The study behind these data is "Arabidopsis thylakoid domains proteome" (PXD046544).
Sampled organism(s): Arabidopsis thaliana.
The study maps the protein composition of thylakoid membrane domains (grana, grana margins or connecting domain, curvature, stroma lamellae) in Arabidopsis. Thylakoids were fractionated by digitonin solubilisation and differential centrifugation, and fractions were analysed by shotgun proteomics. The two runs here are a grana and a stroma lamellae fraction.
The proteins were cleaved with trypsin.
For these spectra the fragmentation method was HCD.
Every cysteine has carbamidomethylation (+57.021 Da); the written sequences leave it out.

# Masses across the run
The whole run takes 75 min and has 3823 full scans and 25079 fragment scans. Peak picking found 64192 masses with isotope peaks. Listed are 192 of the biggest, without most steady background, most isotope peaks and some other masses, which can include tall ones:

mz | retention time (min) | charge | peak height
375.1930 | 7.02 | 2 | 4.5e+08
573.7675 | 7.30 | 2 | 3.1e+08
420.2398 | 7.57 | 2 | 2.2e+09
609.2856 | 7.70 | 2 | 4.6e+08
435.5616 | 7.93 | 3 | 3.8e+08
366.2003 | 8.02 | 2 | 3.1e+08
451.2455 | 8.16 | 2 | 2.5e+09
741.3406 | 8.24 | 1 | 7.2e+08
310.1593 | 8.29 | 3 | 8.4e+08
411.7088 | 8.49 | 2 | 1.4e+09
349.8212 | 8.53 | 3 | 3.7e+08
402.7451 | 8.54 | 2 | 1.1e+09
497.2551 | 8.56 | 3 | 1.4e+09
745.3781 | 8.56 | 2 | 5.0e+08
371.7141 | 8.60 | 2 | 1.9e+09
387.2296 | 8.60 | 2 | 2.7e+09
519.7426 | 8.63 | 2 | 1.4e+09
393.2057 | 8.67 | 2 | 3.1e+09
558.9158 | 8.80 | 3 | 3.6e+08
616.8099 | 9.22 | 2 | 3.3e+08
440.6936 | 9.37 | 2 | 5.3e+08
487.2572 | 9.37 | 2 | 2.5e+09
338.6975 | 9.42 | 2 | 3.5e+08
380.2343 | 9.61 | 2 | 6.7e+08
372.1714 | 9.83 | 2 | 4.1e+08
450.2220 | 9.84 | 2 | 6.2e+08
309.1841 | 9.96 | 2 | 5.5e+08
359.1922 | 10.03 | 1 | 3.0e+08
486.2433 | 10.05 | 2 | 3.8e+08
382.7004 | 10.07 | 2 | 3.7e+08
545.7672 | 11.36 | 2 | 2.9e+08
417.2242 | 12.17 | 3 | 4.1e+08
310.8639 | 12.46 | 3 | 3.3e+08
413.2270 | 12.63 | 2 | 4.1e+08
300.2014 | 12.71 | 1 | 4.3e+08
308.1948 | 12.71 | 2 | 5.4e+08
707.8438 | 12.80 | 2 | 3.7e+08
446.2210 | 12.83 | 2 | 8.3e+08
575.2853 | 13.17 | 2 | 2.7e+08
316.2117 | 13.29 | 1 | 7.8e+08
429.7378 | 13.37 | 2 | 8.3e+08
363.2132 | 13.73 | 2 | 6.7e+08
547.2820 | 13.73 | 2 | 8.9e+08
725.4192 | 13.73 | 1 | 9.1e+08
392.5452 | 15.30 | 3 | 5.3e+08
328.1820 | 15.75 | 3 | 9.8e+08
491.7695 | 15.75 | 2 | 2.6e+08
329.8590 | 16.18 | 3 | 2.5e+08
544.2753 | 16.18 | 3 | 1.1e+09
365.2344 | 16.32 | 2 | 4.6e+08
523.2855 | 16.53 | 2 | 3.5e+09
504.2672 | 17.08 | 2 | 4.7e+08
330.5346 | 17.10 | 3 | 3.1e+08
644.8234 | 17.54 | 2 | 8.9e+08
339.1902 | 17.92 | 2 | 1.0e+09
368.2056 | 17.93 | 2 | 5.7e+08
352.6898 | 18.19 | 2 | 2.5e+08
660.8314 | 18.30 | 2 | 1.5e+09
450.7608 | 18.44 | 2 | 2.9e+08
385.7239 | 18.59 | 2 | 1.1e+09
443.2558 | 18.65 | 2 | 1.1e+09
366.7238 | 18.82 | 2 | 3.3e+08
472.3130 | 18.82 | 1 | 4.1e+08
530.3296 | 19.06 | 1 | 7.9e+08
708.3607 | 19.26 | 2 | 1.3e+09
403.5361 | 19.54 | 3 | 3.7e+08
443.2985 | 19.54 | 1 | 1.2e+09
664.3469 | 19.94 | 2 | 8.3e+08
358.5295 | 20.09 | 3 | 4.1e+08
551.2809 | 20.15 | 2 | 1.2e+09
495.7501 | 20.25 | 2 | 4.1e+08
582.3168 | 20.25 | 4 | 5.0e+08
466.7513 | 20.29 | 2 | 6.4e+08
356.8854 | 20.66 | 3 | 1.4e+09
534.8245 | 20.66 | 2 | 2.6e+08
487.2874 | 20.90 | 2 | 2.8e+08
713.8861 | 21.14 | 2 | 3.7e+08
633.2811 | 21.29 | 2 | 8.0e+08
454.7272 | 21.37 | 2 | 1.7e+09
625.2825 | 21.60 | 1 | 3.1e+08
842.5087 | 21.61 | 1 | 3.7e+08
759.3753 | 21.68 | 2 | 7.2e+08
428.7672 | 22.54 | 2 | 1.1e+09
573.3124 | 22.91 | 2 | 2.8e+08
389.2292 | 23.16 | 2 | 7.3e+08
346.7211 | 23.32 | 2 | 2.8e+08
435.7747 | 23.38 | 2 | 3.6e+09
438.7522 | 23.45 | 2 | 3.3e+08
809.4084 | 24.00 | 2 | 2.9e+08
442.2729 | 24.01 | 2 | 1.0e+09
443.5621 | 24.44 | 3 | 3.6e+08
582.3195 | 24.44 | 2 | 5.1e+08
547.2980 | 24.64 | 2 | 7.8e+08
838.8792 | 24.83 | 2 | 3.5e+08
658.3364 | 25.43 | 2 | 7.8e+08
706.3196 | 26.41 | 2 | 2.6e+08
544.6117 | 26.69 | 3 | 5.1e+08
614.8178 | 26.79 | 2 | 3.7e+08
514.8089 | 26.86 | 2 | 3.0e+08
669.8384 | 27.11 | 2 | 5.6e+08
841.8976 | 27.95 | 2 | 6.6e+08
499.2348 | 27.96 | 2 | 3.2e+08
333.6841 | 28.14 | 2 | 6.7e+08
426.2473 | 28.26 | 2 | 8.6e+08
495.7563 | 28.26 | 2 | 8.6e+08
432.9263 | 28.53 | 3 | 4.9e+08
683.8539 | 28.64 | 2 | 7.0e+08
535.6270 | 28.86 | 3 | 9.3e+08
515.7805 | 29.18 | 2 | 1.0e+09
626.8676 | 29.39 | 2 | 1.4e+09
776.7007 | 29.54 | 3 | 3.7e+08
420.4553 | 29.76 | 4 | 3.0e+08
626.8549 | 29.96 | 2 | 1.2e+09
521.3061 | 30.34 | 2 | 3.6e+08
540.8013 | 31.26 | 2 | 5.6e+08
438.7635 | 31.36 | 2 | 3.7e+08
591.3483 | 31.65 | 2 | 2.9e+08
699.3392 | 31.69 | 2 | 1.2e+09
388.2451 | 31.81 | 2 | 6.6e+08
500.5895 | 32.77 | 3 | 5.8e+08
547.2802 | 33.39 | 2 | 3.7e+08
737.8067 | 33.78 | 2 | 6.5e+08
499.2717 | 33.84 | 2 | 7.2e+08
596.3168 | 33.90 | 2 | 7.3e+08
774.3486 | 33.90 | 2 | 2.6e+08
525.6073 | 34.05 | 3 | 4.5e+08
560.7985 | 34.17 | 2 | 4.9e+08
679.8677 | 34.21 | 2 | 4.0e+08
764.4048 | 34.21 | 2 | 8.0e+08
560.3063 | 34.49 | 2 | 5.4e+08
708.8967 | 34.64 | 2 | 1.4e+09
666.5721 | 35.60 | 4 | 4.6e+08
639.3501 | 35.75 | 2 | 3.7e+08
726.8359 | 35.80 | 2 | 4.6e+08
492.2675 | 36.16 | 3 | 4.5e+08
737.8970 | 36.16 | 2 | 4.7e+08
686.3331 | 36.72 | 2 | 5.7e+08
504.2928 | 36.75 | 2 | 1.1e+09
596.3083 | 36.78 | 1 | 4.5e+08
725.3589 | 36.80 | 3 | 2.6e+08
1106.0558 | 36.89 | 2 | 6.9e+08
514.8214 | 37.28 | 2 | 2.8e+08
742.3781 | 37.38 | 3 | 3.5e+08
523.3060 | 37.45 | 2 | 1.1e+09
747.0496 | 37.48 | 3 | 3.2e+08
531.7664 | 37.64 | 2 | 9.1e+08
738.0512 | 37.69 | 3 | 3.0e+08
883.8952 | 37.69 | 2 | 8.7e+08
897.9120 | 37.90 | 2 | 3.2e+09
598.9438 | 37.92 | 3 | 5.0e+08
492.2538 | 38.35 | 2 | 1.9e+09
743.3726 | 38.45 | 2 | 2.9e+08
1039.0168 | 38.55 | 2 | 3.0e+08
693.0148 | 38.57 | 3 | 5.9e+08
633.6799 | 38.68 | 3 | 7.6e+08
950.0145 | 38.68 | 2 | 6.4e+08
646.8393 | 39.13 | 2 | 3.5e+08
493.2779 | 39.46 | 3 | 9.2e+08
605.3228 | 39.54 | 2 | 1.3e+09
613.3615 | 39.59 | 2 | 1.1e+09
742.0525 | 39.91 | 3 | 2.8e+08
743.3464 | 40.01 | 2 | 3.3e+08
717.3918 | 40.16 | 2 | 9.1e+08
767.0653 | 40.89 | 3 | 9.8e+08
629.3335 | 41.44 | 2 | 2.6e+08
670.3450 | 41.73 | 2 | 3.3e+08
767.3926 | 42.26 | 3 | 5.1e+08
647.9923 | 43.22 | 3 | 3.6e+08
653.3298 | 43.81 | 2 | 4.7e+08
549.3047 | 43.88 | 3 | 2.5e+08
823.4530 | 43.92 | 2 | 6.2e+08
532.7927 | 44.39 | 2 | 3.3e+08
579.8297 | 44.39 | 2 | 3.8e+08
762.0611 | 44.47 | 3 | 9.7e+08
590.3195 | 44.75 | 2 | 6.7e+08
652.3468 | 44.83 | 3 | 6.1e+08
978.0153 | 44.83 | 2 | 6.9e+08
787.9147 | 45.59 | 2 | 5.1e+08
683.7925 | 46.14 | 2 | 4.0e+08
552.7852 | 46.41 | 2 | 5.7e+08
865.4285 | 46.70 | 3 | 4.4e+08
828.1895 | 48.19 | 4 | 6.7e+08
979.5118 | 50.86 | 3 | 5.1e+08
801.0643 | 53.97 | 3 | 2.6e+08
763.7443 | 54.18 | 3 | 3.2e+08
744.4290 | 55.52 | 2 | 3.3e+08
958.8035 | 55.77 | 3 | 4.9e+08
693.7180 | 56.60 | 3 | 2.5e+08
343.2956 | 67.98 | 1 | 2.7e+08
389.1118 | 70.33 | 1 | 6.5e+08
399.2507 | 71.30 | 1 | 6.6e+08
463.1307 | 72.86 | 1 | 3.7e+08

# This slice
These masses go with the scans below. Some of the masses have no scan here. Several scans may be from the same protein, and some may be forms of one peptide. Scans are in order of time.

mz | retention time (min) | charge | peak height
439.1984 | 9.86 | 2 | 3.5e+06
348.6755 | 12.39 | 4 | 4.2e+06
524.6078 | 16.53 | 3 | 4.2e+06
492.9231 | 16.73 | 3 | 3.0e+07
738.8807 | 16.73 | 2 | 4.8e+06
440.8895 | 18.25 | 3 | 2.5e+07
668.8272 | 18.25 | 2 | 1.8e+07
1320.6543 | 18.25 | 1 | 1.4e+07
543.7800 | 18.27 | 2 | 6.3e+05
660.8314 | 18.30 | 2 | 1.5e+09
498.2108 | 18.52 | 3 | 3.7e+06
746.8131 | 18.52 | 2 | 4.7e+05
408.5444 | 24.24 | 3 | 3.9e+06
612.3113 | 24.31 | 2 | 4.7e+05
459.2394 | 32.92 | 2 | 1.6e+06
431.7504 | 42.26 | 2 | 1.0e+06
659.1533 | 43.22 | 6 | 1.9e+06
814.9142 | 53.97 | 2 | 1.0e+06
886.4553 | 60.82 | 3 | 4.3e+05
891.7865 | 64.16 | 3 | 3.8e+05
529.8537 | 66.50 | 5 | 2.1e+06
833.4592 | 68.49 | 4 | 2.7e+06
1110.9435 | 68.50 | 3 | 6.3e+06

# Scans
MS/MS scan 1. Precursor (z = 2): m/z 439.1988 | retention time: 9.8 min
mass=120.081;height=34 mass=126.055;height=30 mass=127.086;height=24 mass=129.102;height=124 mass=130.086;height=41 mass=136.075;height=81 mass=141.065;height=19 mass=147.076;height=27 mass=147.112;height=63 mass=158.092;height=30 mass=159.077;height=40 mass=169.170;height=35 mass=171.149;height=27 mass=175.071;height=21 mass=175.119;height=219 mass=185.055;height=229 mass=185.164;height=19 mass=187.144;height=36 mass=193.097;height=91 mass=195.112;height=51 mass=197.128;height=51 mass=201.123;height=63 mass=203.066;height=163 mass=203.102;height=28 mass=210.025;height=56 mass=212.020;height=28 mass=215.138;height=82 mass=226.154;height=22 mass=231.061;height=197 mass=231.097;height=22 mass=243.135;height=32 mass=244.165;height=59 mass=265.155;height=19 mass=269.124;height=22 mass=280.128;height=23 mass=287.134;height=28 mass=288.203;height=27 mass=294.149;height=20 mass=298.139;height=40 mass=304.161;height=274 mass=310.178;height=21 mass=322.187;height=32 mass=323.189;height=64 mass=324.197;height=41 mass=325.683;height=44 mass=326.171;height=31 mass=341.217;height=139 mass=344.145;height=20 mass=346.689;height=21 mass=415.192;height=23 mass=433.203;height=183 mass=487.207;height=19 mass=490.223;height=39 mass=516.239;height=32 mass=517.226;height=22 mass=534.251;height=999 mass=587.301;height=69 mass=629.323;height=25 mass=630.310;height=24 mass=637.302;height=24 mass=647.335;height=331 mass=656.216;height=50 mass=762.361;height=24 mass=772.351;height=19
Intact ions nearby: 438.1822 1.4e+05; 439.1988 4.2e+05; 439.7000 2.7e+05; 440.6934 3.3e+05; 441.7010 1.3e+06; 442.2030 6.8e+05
Assignment: DDITEER - 99%
Peak labels:
175.12  y1
304.16  y2
433.20  y3
534.25  y4
647.34  y5
762.36  y6
231.06  b2
344.15  b3
158.09  y1-NH3
287.13  y2-NH3
415.19  y3-H2O
516.24  y4-H2O
517.23  y4-NH3
629.32  y5-H2O
630.31  y5-NH3
203.07  a2
187.14  int IT-CO
197.13  int IT-H2O
203.10  int TE-CO
215.14  int IT
231.10  int TE

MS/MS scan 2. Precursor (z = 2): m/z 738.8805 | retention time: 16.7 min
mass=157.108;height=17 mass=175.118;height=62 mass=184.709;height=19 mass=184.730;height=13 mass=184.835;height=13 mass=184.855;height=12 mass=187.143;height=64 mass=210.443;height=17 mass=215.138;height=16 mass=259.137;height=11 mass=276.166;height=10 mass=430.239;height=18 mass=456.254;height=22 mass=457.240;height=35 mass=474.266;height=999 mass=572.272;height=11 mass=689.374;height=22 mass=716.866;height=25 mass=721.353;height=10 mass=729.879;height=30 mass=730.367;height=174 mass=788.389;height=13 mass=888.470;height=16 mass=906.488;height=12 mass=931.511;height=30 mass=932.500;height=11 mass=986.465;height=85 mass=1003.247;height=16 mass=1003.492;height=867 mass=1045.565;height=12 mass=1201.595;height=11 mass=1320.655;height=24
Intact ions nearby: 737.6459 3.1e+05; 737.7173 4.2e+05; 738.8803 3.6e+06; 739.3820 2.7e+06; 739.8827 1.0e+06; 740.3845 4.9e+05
Assignment: RFSQGLAQDPTTR - 99%
Peak labels:
175.12  y1
276.17  y2
474.27  y4
788.39  y7
1320.66  y12
689.37  b6
888.47  b8
1003.49  b9
1201.60  b11
157.11  y1-H2O
259.14  y2-NH3
456.25  y4-H2O
457.24  y4-NH3
572.27  y5-NH3
986.47  b9-NH3
729.88  parent-H2O 2+
730.37  parent-NH3 2+

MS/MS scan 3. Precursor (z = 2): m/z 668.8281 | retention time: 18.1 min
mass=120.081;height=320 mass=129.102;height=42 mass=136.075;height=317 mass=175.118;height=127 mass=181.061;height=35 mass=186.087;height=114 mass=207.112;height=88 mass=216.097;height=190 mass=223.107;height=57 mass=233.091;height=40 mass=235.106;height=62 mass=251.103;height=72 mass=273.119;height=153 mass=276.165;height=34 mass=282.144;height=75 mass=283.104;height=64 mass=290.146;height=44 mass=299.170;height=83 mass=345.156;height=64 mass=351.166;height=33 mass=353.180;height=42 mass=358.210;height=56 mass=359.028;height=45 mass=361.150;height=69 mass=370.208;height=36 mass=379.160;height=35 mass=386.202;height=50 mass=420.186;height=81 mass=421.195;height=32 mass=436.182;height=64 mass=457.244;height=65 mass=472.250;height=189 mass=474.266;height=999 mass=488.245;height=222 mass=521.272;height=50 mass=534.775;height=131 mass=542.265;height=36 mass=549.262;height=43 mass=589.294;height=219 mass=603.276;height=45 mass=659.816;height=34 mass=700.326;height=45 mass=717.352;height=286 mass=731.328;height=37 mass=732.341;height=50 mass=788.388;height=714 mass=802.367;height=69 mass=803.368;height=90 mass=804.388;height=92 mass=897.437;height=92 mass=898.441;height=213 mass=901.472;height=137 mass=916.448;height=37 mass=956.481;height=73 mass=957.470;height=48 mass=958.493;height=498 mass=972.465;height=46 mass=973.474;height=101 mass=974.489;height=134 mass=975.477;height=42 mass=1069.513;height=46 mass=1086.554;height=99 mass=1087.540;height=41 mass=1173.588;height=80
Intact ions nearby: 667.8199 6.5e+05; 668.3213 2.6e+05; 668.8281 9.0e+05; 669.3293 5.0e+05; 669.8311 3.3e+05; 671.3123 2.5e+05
Assignment: no confident match

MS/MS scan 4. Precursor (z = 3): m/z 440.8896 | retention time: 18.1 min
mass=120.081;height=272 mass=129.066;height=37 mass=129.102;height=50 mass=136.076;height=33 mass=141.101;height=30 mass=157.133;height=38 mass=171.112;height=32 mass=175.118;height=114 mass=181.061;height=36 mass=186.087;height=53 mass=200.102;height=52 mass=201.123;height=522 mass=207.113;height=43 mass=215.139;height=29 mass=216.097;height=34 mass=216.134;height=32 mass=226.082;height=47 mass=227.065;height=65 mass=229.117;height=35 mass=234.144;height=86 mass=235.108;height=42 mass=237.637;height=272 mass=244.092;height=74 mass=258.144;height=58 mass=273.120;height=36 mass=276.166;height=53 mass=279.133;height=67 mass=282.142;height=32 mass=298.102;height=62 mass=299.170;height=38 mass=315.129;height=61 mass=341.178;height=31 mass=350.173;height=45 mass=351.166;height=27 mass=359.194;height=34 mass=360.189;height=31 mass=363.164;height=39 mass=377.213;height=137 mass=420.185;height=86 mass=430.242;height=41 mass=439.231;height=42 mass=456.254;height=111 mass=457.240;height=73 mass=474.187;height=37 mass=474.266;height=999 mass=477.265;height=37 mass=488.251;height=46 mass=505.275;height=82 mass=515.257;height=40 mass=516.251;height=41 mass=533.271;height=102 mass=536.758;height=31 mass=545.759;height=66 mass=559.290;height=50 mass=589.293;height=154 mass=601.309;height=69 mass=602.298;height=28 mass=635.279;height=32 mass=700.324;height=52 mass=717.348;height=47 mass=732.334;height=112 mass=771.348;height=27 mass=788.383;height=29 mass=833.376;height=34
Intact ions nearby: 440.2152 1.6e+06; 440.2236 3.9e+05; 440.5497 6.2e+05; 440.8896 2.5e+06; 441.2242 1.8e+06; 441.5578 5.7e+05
Against scan 2, the neutral mass is about 156.10 Da lighter. Shared peaks include scan 2's y1, y2, y4 and y7. Moved by the same mass: that scan's b6 to 533.27 (b5 here).
Assignment: FSQGLAQDPTTR - 99%
Peak labels:
175.12  y1
276.17  y2
377.21  y3
474.27  y4
237.64  y4 2+
589.29  y5
717.35  y6
788.38  y7
235.11  b2
363.16  b3
420.19  b4
533.27  b5
360.19  y3-NH3
456.25  y4-H2O
457.24  y4-NH3
700.32  y6-NH3
350.17  y6-H2O 2+
515.26  b5-H2O
207.11  a2
505.28  a5
171.11  int GL
186.09  int QG
200.10  int AQ
216.10  int SQ
244.09  int QD
273.12  int SQG
299.17  int QGL
315.13  int AQD
120.08  imm F

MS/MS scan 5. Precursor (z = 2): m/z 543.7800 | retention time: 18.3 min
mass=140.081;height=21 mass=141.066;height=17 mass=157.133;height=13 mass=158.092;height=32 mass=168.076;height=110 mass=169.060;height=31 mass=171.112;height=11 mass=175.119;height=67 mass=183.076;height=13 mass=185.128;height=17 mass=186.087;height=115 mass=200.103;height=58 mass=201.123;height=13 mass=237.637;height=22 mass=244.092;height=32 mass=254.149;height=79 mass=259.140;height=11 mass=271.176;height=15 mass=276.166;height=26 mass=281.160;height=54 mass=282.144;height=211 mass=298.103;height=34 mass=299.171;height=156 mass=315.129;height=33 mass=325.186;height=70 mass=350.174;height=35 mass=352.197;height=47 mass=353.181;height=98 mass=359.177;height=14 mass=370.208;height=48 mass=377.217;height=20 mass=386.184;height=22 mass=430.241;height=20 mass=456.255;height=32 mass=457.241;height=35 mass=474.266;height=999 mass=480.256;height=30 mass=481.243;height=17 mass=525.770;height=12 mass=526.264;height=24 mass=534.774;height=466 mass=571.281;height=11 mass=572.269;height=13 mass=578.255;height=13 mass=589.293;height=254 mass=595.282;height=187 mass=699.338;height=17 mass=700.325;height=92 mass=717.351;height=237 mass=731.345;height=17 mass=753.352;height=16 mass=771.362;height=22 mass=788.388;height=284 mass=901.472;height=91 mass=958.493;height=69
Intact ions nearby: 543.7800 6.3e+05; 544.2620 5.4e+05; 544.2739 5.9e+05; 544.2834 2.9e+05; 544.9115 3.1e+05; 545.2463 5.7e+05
Relative to scan 4, this peptide measures about 234.10 Da lighter. The two peak together, so the shorter may have broken off the longer in the ion source. Recurring here: scan 4's y1, y2, y3, y4, y5, y6 and y7. Moved by the same mass: that scan's b4 to 186.09 (b2 here), b5 to 299.17 (b3 here).
Assignment: QGLAQDPTTR - 99%
Peak labels:
175.12  y1
276.17  y2
377.22  y3
474.27  y4
589.29  y5
717.35  y6
359.18  y6 2+
788.39  y7
901.47  y8
958.49  y9
186.09  b2
299.17  b3
370.21  b4
259.14  y2-NH3
456.26  y4-H2O
457.24  y4-NH3
571.28  y5-H2O
572.27  y5-NH3
699.34  y6-H2O
700.33  y6-NH3
350.17  y6-H2O 2+
771.36  y7-NH3
386.18  y7-NH3 2+
168.08  b2-H2O
169.06  b2-NH3
281.16  b3-H2O
282.14  b3-NH3
352.20  b4-H2O
353.18  b4-NH3
480.26  b5-H2O
481.24  b5-NH3
595.28  b6-H2O
158.09  a2
271.18  a3
534.77  parent-H2O 2+
157.13  int LA-CO
171.11  int GL
185.13  int LA
200.10  int AQ
244.09  int QD
315.13  int AQD

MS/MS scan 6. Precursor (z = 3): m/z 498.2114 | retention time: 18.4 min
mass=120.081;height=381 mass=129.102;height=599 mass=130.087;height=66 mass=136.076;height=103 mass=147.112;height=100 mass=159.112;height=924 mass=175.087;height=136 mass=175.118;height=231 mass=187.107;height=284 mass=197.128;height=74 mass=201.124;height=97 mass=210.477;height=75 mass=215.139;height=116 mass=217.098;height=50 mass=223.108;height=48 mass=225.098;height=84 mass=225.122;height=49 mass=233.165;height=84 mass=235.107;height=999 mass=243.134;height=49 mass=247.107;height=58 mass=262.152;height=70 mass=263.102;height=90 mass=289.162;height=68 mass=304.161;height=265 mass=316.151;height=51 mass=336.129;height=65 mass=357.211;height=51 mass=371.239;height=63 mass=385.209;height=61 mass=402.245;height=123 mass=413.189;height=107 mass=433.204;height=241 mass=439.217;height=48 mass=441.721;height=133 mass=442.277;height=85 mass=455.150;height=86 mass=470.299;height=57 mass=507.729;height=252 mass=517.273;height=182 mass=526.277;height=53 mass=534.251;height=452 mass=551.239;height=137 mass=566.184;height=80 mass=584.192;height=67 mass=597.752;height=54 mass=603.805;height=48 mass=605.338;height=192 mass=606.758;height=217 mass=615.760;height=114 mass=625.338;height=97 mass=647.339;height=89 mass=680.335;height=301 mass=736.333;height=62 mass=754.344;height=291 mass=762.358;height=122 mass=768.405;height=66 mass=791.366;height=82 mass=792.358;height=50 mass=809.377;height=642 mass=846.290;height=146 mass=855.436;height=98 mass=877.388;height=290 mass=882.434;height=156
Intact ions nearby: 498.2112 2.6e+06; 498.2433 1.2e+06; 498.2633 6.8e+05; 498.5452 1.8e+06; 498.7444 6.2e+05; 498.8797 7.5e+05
Against scan 1, the neutral mass is about 615.23 Da heavier. The peaks in common include that scan's y1, y2, y3, y4, y5 and y6. Moved by the same mass: scan 1's b2 to 846.29 (b7 here).
Assignment: DFESHDDITEER - 99%
Peak labels:
175.12  y1
304.16  y2
433.20  y3
534.25  y4
647.34  y5
762.36  y6
877.39  y7
507.73  y8 2+
551.24  y9 2+
615.76  y10 2+
263.10  b2
846.29  b7
606.76  y10-H2O 2+
235.11  a2
455.15  int SHDD
120.08  imm F

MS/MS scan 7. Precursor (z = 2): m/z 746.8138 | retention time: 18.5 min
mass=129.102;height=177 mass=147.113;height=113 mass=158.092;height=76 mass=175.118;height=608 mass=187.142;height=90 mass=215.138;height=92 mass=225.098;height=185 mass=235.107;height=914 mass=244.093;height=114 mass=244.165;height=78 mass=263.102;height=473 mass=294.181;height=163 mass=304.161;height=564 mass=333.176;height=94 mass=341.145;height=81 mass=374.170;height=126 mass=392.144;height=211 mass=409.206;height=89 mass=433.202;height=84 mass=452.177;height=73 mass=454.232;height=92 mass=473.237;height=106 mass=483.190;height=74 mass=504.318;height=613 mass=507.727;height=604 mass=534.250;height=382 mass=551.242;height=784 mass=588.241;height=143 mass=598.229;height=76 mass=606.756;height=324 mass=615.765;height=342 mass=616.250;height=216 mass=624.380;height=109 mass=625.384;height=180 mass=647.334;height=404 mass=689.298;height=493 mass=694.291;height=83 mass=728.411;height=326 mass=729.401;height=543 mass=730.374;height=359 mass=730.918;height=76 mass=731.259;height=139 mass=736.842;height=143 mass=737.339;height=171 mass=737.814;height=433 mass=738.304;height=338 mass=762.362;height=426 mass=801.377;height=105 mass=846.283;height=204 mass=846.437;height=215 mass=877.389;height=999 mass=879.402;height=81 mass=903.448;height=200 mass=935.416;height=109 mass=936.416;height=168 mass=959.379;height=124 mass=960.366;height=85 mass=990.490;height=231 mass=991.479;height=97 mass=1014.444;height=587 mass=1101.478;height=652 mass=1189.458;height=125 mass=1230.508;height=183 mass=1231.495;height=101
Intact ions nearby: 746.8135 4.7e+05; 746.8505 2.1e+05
The same neutral mass as scan 6, at another charge and at about the same time. The peaks in common include scan 6's y3, y4, y5, y6, y7, y8 2+, y9 2+ and y10 2+.
Assignment: DFESHDDITEER - 99%
Peak labels:
175.12  y1
304.16  y2
433.20  y3
534.25  y4
647.33  y5
762.36  y6
877.39  y7
1014.44  y8
507.73  y8 2+
1101.48  y9
551.24  y9 2+
1230.51  y10
615.77  y10 2+
689.30  y11 2+
263.10  b2
392.14  b3
731.26  b6
846.28  b7
959.38  b8
1189.46  b10
158.09  y1-NH3
606.76  y10-H2O 2+
598.23  b5-H2O
235.11  a2
737.81  parent-H2O 2+
738.30  parent-NH3 2+
187.14  int IT-CO
215.14  int IT
225.10  int SH

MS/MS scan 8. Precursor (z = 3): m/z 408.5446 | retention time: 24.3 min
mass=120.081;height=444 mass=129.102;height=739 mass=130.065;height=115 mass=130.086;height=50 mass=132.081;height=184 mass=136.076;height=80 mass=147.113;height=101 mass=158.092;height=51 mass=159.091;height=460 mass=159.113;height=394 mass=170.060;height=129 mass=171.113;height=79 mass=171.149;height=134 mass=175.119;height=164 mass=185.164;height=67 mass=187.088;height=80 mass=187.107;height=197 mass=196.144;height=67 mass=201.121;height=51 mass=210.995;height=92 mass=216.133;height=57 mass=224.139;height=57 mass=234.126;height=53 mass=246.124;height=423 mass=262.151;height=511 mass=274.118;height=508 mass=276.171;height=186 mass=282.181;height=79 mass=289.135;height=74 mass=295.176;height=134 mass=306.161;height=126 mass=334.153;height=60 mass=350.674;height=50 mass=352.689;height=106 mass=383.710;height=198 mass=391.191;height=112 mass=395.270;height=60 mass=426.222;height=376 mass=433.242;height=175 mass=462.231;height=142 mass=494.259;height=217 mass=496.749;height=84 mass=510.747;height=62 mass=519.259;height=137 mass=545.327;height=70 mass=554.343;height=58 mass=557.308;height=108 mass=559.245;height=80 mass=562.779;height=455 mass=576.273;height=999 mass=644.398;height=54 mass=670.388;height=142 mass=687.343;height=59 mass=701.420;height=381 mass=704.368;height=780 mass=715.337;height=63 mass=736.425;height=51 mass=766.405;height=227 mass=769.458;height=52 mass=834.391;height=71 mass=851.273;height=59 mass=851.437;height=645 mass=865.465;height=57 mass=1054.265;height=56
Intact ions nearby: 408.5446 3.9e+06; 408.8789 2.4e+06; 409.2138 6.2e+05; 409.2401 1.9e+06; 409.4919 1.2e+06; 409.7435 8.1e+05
Assignment: VSWFKNAESR - 99%
Peak labels:
175.12  y1
262.15  y2
391.19  y3
462.23  y4
576.27  y5
704.37  y6
352.69  y6 2+
851.44  y7
426.22  y7 2+
519.26  y8 2+
562.78  y9 2+
187.11  b2
158.09  y1-NH3
559.25  y5-NH3
687.34  y6-NH3
510.75  y8-NH3 2+
159.11  a2
246.12  int SW-CO
274.12  int SW
276.17  int FK
306.16  int WF-CO
334.15  int WF
120.08  imm F
159.09  imm W

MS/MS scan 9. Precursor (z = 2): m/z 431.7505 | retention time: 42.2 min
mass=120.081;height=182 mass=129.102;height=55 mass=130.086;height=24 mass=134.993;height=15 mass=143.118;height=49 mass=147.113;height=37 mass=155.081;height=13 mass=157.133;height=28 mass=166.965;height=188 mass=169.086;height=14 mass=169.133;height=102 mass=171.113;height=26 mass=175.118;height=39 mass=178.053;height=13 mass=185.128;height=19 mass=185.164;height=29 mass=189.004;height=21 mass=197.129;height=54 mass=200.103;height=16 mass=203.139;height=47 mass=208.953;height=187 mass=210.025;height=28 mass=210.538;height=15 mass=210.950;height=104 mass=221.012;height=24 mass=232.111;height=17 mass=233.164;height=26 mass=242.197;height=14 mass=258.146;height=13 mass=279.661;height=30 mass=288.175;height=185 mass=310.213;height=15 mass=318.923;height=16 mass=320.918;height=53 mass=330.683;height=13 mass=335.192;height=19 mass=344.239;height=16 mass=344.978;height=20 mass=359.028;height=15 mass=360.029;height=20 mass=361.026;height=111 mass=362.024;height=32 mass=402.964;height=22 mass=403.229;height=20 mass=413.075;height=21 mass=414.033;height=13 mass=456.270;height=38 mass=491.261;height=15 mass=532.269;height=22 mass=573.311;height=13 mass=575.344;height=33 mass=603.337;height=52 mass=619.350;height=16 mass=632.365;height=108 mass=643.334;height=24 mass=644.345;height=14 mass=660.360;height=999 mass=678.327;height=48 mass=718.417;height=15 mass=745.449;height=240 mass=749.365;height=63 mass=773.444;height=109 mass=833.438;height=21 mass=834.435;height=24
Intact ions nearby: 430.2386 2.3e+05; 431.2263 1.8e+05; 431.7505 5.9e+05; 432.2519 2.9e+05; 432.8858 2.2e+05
Assignment: RIWFGIA - 75%
Peak labels:
203.14  y2
456.27  b3
603.34  b4
660.36  b5
330.68  b5 2+
773.44  b6
185.13  y2-H2O
643.33  b5-NH3
242.20  a2
575.34  a4
632.37  a5
745.45  a6
120.08  imm F

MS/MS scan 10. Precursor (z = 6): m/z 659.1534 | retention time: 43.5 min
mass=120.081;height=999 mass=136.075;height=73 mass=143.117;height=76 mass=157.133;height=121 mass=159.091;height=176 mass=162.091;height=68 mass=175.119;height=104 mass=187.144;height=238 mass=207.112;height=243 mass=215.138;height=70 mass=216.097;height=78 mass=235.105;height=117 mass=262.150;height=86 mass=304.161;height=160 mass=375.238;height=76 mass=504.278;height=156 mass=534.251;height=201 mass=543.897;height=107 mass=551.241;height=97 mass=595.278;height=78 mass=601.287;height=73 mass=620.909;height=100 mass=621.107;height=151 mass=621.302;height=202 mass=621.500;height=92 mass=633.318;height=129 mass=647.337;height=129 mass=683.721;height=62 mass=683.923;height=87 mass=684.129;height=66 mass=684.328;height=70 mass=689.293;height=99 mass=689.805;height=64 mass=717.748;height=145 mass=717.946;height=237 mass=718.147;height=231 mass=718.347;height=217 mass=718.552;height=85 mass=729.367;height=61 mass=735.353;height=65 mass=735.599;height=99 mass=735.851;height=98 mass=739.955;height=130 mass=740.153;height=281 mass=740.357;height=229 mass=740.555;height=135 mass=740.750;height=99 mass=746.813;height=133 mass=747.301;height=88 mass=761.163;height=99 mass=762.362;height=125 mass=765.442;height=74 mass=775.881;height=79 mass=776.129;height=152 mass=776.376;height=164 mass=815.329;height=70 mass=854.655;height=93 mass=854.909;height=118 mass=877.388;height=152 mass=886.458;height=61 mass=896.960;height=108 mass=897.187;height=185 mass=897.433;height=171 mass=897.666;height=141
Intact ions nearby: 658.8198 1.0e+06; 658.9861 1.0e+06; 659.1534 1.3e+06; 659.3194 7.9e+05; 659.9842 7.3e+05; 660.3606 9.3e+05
Assignment: FSQGLAQDPTTRRIWFGIATAHDFESHDDITEER isolated at M+3 - 90%
Peak labels:
175.12  y1
304.16  y2
534.25  y4
647.34  y5
762.36  y6
877.39  y7
551.24  y9 2+
689.29  y11 2+
746.81  y12 2+
543.90  y13 3+
235.11  b2
207.11  a2
120.08  imm F
159.09  imm W

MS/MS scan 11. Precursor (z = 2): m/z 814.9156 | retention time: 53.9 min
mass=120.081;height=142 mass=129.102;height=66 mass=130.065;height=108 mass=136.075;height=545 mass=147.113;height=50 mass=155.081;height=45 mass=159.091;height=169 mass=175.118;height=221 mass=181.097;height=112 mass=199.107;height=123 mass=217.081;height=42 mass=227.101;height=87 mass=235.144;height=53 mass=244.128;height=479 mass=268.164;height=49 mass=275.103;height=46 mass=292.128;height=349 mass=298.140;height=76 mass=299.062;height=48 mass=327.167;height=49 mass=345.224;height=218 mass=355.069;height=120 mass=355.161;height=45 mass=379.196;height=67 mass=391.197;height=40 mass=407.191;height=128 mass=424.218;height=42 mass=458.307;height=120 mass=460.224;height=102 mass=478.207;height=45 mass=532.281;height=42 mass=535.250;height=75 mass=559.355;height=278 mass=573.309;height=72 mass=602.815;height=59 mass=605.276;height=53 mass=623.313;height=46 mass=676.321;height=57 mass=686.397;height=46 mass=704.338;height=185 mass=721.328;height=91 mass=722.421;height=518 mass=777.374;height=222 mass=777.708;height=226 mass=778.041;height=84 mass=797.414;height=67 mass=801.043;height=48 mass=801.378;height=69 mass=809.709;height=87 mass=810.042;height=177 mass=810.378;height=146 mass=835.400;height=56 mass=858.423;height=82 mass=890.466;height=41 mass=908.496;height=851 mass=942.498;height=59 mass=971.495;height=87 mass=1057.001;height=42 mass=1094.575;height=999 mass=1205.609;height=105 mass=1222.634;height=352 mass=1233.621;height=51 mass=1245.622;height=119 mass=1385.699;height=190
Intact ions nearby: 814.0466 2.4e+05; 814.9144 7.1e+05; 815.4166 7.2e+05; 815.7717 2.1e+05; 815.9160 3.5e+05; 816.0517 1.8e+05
Assignment: SGVYQWWYTIGLR - 99%
Peak labels:
175.12  y1
345.22  y3
458.31  y4
559.36  y5
722.42  y6
908.50  y7
1094.58  y8
1222.63  y9
1385.70  y10
244.13  b3
407.19  b4
535.25  b5
721.33  b6
1205.61  y9-NH3
602.82  y9-H2O 2+
379.20  a4
292.13  int YQ
391.20  int VYQ
478.21  int YQW
136.08  imm Y
159.09  imm W

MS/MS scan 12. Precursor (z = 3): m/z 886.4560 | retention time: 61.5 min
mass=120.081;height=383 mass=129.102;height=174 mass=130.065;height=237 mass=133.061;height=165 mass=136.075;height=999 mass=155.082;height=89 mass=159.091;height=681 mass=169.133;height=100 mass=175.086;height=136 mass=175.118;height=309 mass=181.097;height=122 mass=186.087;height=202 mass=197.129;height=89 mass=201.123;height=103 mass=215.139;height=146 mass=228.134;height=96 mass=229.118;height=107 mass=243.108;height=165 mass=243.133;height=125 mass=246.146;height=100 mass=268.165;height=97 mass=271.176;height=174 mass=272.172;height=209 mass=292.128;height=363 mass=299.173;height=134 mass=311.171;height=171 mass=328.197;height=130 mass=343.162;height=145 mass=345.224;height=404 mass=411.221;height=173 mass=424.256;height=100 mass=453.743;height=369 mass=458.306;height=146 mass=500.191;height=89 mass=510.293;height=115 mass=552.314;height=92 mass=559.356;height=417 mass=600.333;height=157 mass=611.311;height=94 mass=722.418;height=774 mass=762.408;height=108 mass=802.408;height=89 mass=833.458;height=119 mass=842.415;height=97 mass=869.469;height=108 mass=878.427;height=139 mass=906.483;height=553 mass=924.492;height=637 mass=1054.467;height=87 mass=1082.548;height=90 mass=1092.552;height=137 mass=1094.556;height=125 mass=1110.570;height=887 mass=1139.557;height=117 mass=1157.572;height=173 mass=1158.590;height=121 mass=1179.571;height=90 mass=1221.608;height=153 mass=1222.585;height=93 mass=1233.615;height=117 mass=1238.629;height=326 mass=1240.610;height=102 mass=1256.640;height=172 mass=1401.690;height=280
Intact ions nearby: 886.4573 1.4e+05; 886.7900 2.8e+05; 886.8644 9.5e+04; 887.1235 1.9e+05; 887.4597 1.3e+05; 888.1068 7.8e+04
Compared with scan 11, the neutral mass is about 1028.53 Da heavier. Shared peaks include scan 11's y1, y3, y4, y5 and y6.
Assignment: GGALGPVNIAYSGVYQWW[Oxidation]YTIGLR - 90%
Peak labels:
175.12  y1
345.22  y3
458.31  y4
559.36  y5
722.42  y6
924.49  y7
1110.57  y8
1238.63  y9
1401.69  y10
186.09  b3
299.17  b4
552.31  b7
271.18  y2-NH3
328.20  y3-NH3
906.48  y7-H2O
453.74  y7-H2O 2+
1092.55  y8-H2O
1221.61  y9-NH3
611.31  y9-NH3 2+
1094.56  y18-NH3 2+
762.41  b9-NH3
833.46  b10-NH3
1082.55  b12-H2O
155.08  int GP
169.13  int PV-CO
197.13  int PV
215.14  int TI
228.13  int NI
268.17  int LGP
292.13  int YQ
311.17  int PVN
424.26  int PVNI
136.08  imm Y
159.09  imm W

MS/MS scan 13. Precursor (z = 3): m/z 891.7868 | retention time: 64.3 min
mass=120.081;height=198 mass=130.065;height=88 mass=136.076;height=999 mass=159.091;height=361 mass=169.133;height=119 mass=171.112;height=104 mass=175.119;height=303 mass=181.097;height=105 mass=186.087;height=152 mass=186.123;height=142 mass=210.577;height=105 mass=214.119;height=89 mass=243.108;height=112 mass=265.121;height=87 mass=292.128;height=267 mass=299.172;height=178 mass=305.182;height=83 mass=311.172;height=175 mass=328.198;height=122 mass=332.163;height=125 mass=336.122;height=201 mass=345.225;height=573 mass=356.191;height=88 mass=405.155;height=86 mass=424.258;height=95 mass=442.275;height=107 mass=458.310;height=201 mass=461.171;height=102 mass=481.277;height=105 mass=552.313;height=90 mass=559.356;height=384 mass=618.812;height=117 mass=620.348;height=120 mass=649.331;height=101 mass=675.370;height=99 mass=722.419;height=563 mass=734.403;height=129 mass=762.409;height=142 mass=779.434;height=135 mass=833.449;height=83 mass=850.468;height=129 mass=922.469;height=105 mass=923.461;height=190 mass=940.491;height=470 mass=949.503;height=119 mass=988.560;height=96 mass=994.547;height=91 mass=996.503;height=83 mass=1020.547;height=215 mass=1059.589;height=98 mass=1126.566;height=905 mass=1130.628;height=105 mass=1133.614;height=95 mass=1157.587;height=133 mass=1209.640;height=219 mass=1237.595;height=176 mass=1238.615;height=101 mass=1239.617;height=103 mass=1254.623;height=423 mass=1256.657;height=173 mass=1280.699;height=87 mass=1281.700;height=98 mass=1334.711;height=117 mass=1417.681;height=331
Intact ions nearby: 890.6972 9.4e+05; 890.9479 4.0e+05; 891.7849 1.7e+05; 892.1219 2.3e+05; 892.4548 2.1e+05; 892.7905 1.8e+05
Compared with scan 12, the neutral mass is about 15.99 Da heavier. Recurring here: scan 12's b3, b4, b7, y1, y3, y4, y5 and y6. Shifted by that mass: scan 12's y7 to 940.49, y8 to 1126.57, y9 to 1254.62, y10 to 1417.68.
Assignment: GGALGPVNIAYSGVYQWW[Dioxidation]YTIGLR - 90%
Peak labels:
175.12  y1
345.23  y3
458.31  y4
559.36  y5
722.42  y6
940.49  y7
1126.57  y8
1254.62  y9
1417.68  y10
186.09  b3
299.17  b4
356.19  b5
552.31  b7
779.43  b9
850.47  b10
1157.59  b13
1256.66  b14
328.20  y3-NH3
922.47  y7-H2O
923.46  y7-NH3
1237.60  y9-NH3
618.81  y9-H2O 2+
649.33  b8-NH3
762.41  b9-NH3
833.45  b10-NH3
996.50  b11-NH3
1239.62  b14-NH3
171.11  int LG
186.12  int VN-CO
214.12  int VN
292.13  int YQ
311.17  int PVN
405.16  int WW[Dioxidation]
424.26  int PVNI
136.08  imm Y
159.09  imm W

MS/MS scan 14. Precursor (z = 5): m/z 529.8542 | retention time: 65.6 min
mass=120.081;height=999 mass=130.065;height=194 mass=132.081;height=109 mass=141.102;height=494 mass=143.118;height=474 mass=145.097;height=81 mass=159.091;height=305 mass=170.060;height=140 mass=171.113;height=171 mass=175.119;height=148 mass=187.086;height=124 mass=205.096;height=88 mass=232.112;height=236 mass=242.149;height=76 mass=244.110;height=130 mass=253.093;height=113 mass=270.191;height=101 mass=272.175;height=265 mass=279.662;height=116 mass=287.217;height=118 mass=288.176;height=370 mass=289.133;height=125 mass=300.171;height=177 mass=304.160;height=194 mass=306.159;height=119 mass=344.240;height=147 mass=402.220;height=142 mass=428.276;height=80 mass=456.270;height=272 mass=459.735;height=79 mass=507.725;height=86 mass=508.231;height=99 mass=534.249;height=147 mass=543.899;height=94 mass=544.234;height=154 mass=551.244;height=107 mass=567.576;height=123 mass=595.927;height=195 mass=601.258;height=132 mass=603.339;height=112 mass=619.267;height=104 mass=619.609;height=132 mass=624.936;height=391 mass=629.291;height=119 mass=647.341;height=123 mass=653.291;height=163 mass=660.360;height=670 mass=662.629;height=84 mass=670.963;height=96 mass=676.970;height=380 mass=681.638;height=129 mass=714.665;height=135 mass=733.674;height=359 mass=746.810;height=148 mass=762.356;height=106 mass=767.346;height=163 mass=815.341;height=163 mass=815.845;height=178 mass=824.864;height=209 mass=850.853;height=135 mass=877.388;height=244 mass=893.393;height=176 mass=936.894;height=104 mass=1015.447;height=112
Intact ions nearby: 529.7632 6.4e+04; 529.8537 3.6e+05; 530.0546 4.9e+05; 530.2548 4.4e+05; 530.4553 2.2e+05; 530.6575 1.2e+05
Against scan 7, the neutral mass is about 1152.62 Da heavier. Recurring here: that scan's y1, y2, y4, y5, y6, y7, y8 2+ and y9 2+.
Assignment: RIWFGIATAHDFESHDDITEER - 99%
Peak labels:
175.12  y1
304.16  y2
534.25  y4
647.34  y5
762.36  y6
877.39  y7
507.73  y8 2+
551.24  y9 2+
746.81  y12 2+
815.34  y13 2+
543.90  y13 3+
850.85  y14 2+
567.58  y14 3+
601.26  y15 3+
936.89  y16 2+
624.94  y16 3+
662.63  y17 3+
681.64  y18 3+
270.19  b2
456.27  b3
603.34  b4
660.36  b5
428.28  a3
143.12  int GI-CO
171.11  int GI
205.10  int FG
242.15  int GIA
253.09  int HD
272.18  int IW-CO
300.17  int IW
120.08  imm F
159.09  imm W
508.23  y8 2+ 13C
544.23  y13 3+ 13C
815.85  y13 2+ 13C

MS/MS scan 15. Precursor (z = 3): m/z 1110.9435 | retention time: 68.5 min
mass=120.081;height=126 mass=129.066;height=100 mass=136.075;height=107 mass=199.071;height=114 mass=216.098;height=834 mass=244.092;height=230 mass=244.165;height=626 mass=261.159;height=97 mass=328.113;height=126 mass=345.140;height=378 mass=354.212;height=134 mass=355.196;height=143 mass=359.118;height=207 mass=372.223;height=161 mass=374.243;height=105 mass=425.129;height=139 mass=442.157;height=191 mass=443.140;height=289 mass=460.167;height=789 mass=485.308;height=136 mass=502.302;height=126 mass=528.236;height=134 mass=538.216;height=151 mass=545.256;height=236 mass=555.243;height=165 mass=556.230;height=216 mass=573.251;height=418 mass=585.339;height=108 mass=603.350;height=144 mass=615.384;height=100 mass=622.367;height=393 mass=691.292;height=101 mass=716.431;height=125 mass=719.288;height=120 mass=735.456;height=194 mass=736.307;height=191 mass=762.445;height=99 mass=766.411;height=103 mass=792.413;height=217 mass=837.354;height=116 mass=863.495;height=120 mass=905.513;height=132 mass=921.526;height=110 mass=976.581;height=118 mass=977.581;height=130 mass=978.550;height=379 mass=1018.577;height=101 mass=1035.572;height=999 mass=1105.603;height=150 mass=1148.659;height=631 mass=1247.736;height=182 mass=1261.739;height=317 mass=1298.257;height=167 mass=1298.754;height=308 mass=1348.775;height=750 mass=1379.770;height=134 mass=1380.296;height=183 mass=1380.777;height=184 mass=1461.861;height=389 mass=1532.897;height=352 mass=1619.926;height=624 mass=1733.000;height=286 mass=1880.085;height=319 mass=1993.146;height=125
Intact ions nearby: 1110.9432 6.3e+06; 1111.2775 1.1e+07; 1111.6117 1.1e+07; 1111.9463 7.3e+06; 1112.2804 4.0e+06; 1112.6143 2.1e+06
Assignment: TNEDLYTGALFLLFLSALSLIGGWLHLQPK - 99%
Peak labels:
244.17  y2
372.22  y3
485.31  y4
622.37  y5
735.46  y6
921.53  y7
978.55  y8
1035.57  y9
1148.66  y10
1261.74  y11
1348.78  y12
1461.86  y13
1532.90  y14
1619.93  y15
1733.00  y16
1880.09  y17
1993.15  y18
1247.74  y23 2+
1298.26  y24 2+
1379.77  y25 2+
216.10  b2
345.14  b3
460.17  b4
573.25  b5
736.31  b6
837.35  b7
354.21  y3-H2O
355.20  y3-NH3
199.07  b2-NH3
328.11  b3-NH3
442.16  b4-H2O
443.14  b4-NH3
555.24  b5-H2O
556.23  b5-NH3
719.29  b6-NH3
545.26  a5
129.07  int GA
244.09  int NE
261.16  int LF
359.12  int NED
374.24  int LFL
120.08  imm F
136.08  imm Y
1298.75  y24 2+ 13C

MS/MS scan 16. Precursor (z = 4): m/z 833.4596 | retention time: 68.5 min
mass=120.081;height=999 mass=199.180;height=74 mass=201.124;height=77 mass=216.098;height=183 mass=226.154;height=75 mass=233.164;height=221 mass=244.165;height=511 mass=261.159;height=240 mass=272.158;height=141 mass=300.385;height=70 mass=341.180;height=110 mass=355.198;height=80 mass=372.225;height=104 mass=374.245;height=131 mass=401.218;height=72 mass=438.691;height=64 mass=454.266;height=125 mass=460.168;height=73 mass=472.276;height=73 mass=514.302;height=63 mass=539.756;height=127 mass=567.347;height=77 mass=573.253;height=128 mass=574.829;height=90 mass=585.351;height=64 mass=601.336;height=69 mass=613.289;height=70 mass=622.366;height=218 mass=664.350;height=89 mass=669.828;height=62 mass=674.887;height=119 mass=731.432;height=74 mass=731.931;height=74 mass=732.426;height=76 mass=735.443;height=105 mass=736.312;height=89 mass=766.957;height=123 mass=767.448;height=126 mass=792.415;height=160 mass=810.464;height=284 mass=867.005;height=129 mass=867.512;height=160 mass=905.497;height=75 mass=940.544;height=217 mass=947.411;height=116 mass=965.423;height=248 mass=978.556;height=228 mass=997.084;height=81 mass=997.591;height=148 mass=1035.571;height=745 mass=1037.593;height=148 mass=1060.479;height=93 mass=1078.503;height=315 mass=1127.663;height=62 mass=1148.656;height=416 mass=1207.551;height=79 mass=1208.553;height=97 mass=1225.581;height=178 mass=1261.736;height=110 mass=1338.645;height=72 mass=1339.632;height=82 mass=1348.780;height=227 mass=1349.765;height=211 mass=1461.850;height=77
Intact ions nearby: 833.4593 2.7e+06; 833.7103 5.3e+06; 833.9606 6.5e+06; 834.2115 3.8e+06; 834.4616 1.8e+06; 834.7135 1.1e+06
Same neutral mass as scan 15, in a different charge state and at about the same time. The peaks in common include that scan's y5, y6, y8, y9, y10, y11, y12 and y13.
Assignment: TNEDLYTGALFLLFLSALSLIGGWLHLQPK - 99%
Peak labels:
244.17  y2
372.23  y3
622.37  y5
735.44  y6
978.56  y8
1035.57  y9
1148.66  y10
574.83  y10 2+
1261.74  y11
1348.78  y12
674.89  y12 2+
1461.85  y13
731.43  y13 2+
766.96  y14 2+
810.46  y15 2+
867.01  y16 2+
940.54  y17 2+
997.08  y18 2+
216.10  b2
460.17  b4
573.25  b5
736.31  b6
965.42  b9
1078.50  b10
1225.58  b11
1338.65  b12
226.15  y2-H2O
355.20  y3-NH3
947.41  b9-H2O
1060.48  b10-H2O
1207.55  b11-H2O
1208.55  b11-NH3
201.12  int LS
233.16  int LF-CO
261.16  int LF
272.16  int LSA
374.25  int LFL
120.08  imm F
731.93  y13 2+ 13C
867.51  y16 2+ 13C
997.59  y18 2+ 13C

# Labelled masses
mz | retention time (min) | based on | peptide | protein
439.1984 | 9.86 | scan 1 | DDITEER | psaB
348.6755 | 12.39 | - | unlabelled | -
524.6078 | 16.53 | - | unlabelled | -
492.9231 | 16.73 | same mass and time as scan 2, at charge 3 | RFSQGLAQDPTTR | psaB
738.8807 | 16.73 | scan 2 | RFSQGLAQDPTTR | psaB
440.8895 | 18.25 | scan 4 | FSQGLAQDPTTR | psaB
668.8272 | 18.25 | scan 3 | unlabelled | -
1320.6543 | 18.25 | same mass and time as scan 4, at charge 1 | FSQGLAQDPTTR | psaB
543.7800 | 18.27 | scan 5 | QGLAQDPTTR | psaB
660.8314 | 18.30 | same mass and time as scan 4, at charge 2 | FSQGLAQDPTTR | psaB
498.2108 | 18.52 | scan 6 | DFESHDDITEER | psaB
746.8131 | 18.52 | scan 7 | DFESHDDITEER | psaB
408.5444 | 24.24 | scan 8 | VSWFKNAESR | psaB
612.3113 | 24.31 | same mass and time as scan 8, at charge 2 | VSWFKNAESR | psaB
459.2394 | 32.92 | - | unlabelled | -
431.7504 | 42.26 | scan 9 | RIWFGIA (uncertain) | psaB, if the peptide is right
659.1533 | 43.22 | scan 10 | FSQGLAQDPTTRRIWFGIATAHDFESHDDITEER isolated at M+3 | psaB
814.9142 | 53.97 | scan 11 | SGVYQWWYTIGLR | psaB
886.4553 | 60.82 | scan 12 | GGALGPVNIAYSGVYQWW[Oxidation]YTIGLR | psaB
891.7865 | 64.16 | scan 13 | GGALGPVNIAYSGVYQWW[Dioxidation]YTIGLR | psaB
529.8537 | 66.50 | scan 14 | RIWFGIATAHDFESHDDITEER | psaB
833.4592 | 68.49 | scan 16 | TNEDLYTGALFLLFLSALSLIGGWLHLQPK | psaB
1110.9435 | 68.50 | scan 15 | TNEDLYTGALFLLFLSALSLIGGWLHLQPK | psaB

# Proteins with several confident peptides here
- Scans 1, 2, 4, 5, 6, 7, 8, 10, 11, 12, 13, 14, 15 and 16: 11 peptides of Photosystem I P700 chlorophyll a apoprotein A2 (psaB, P56767). These scans cover residues 7-41, 107-160 and 165-174 of its 734 residues. Scan 9 may belong here too.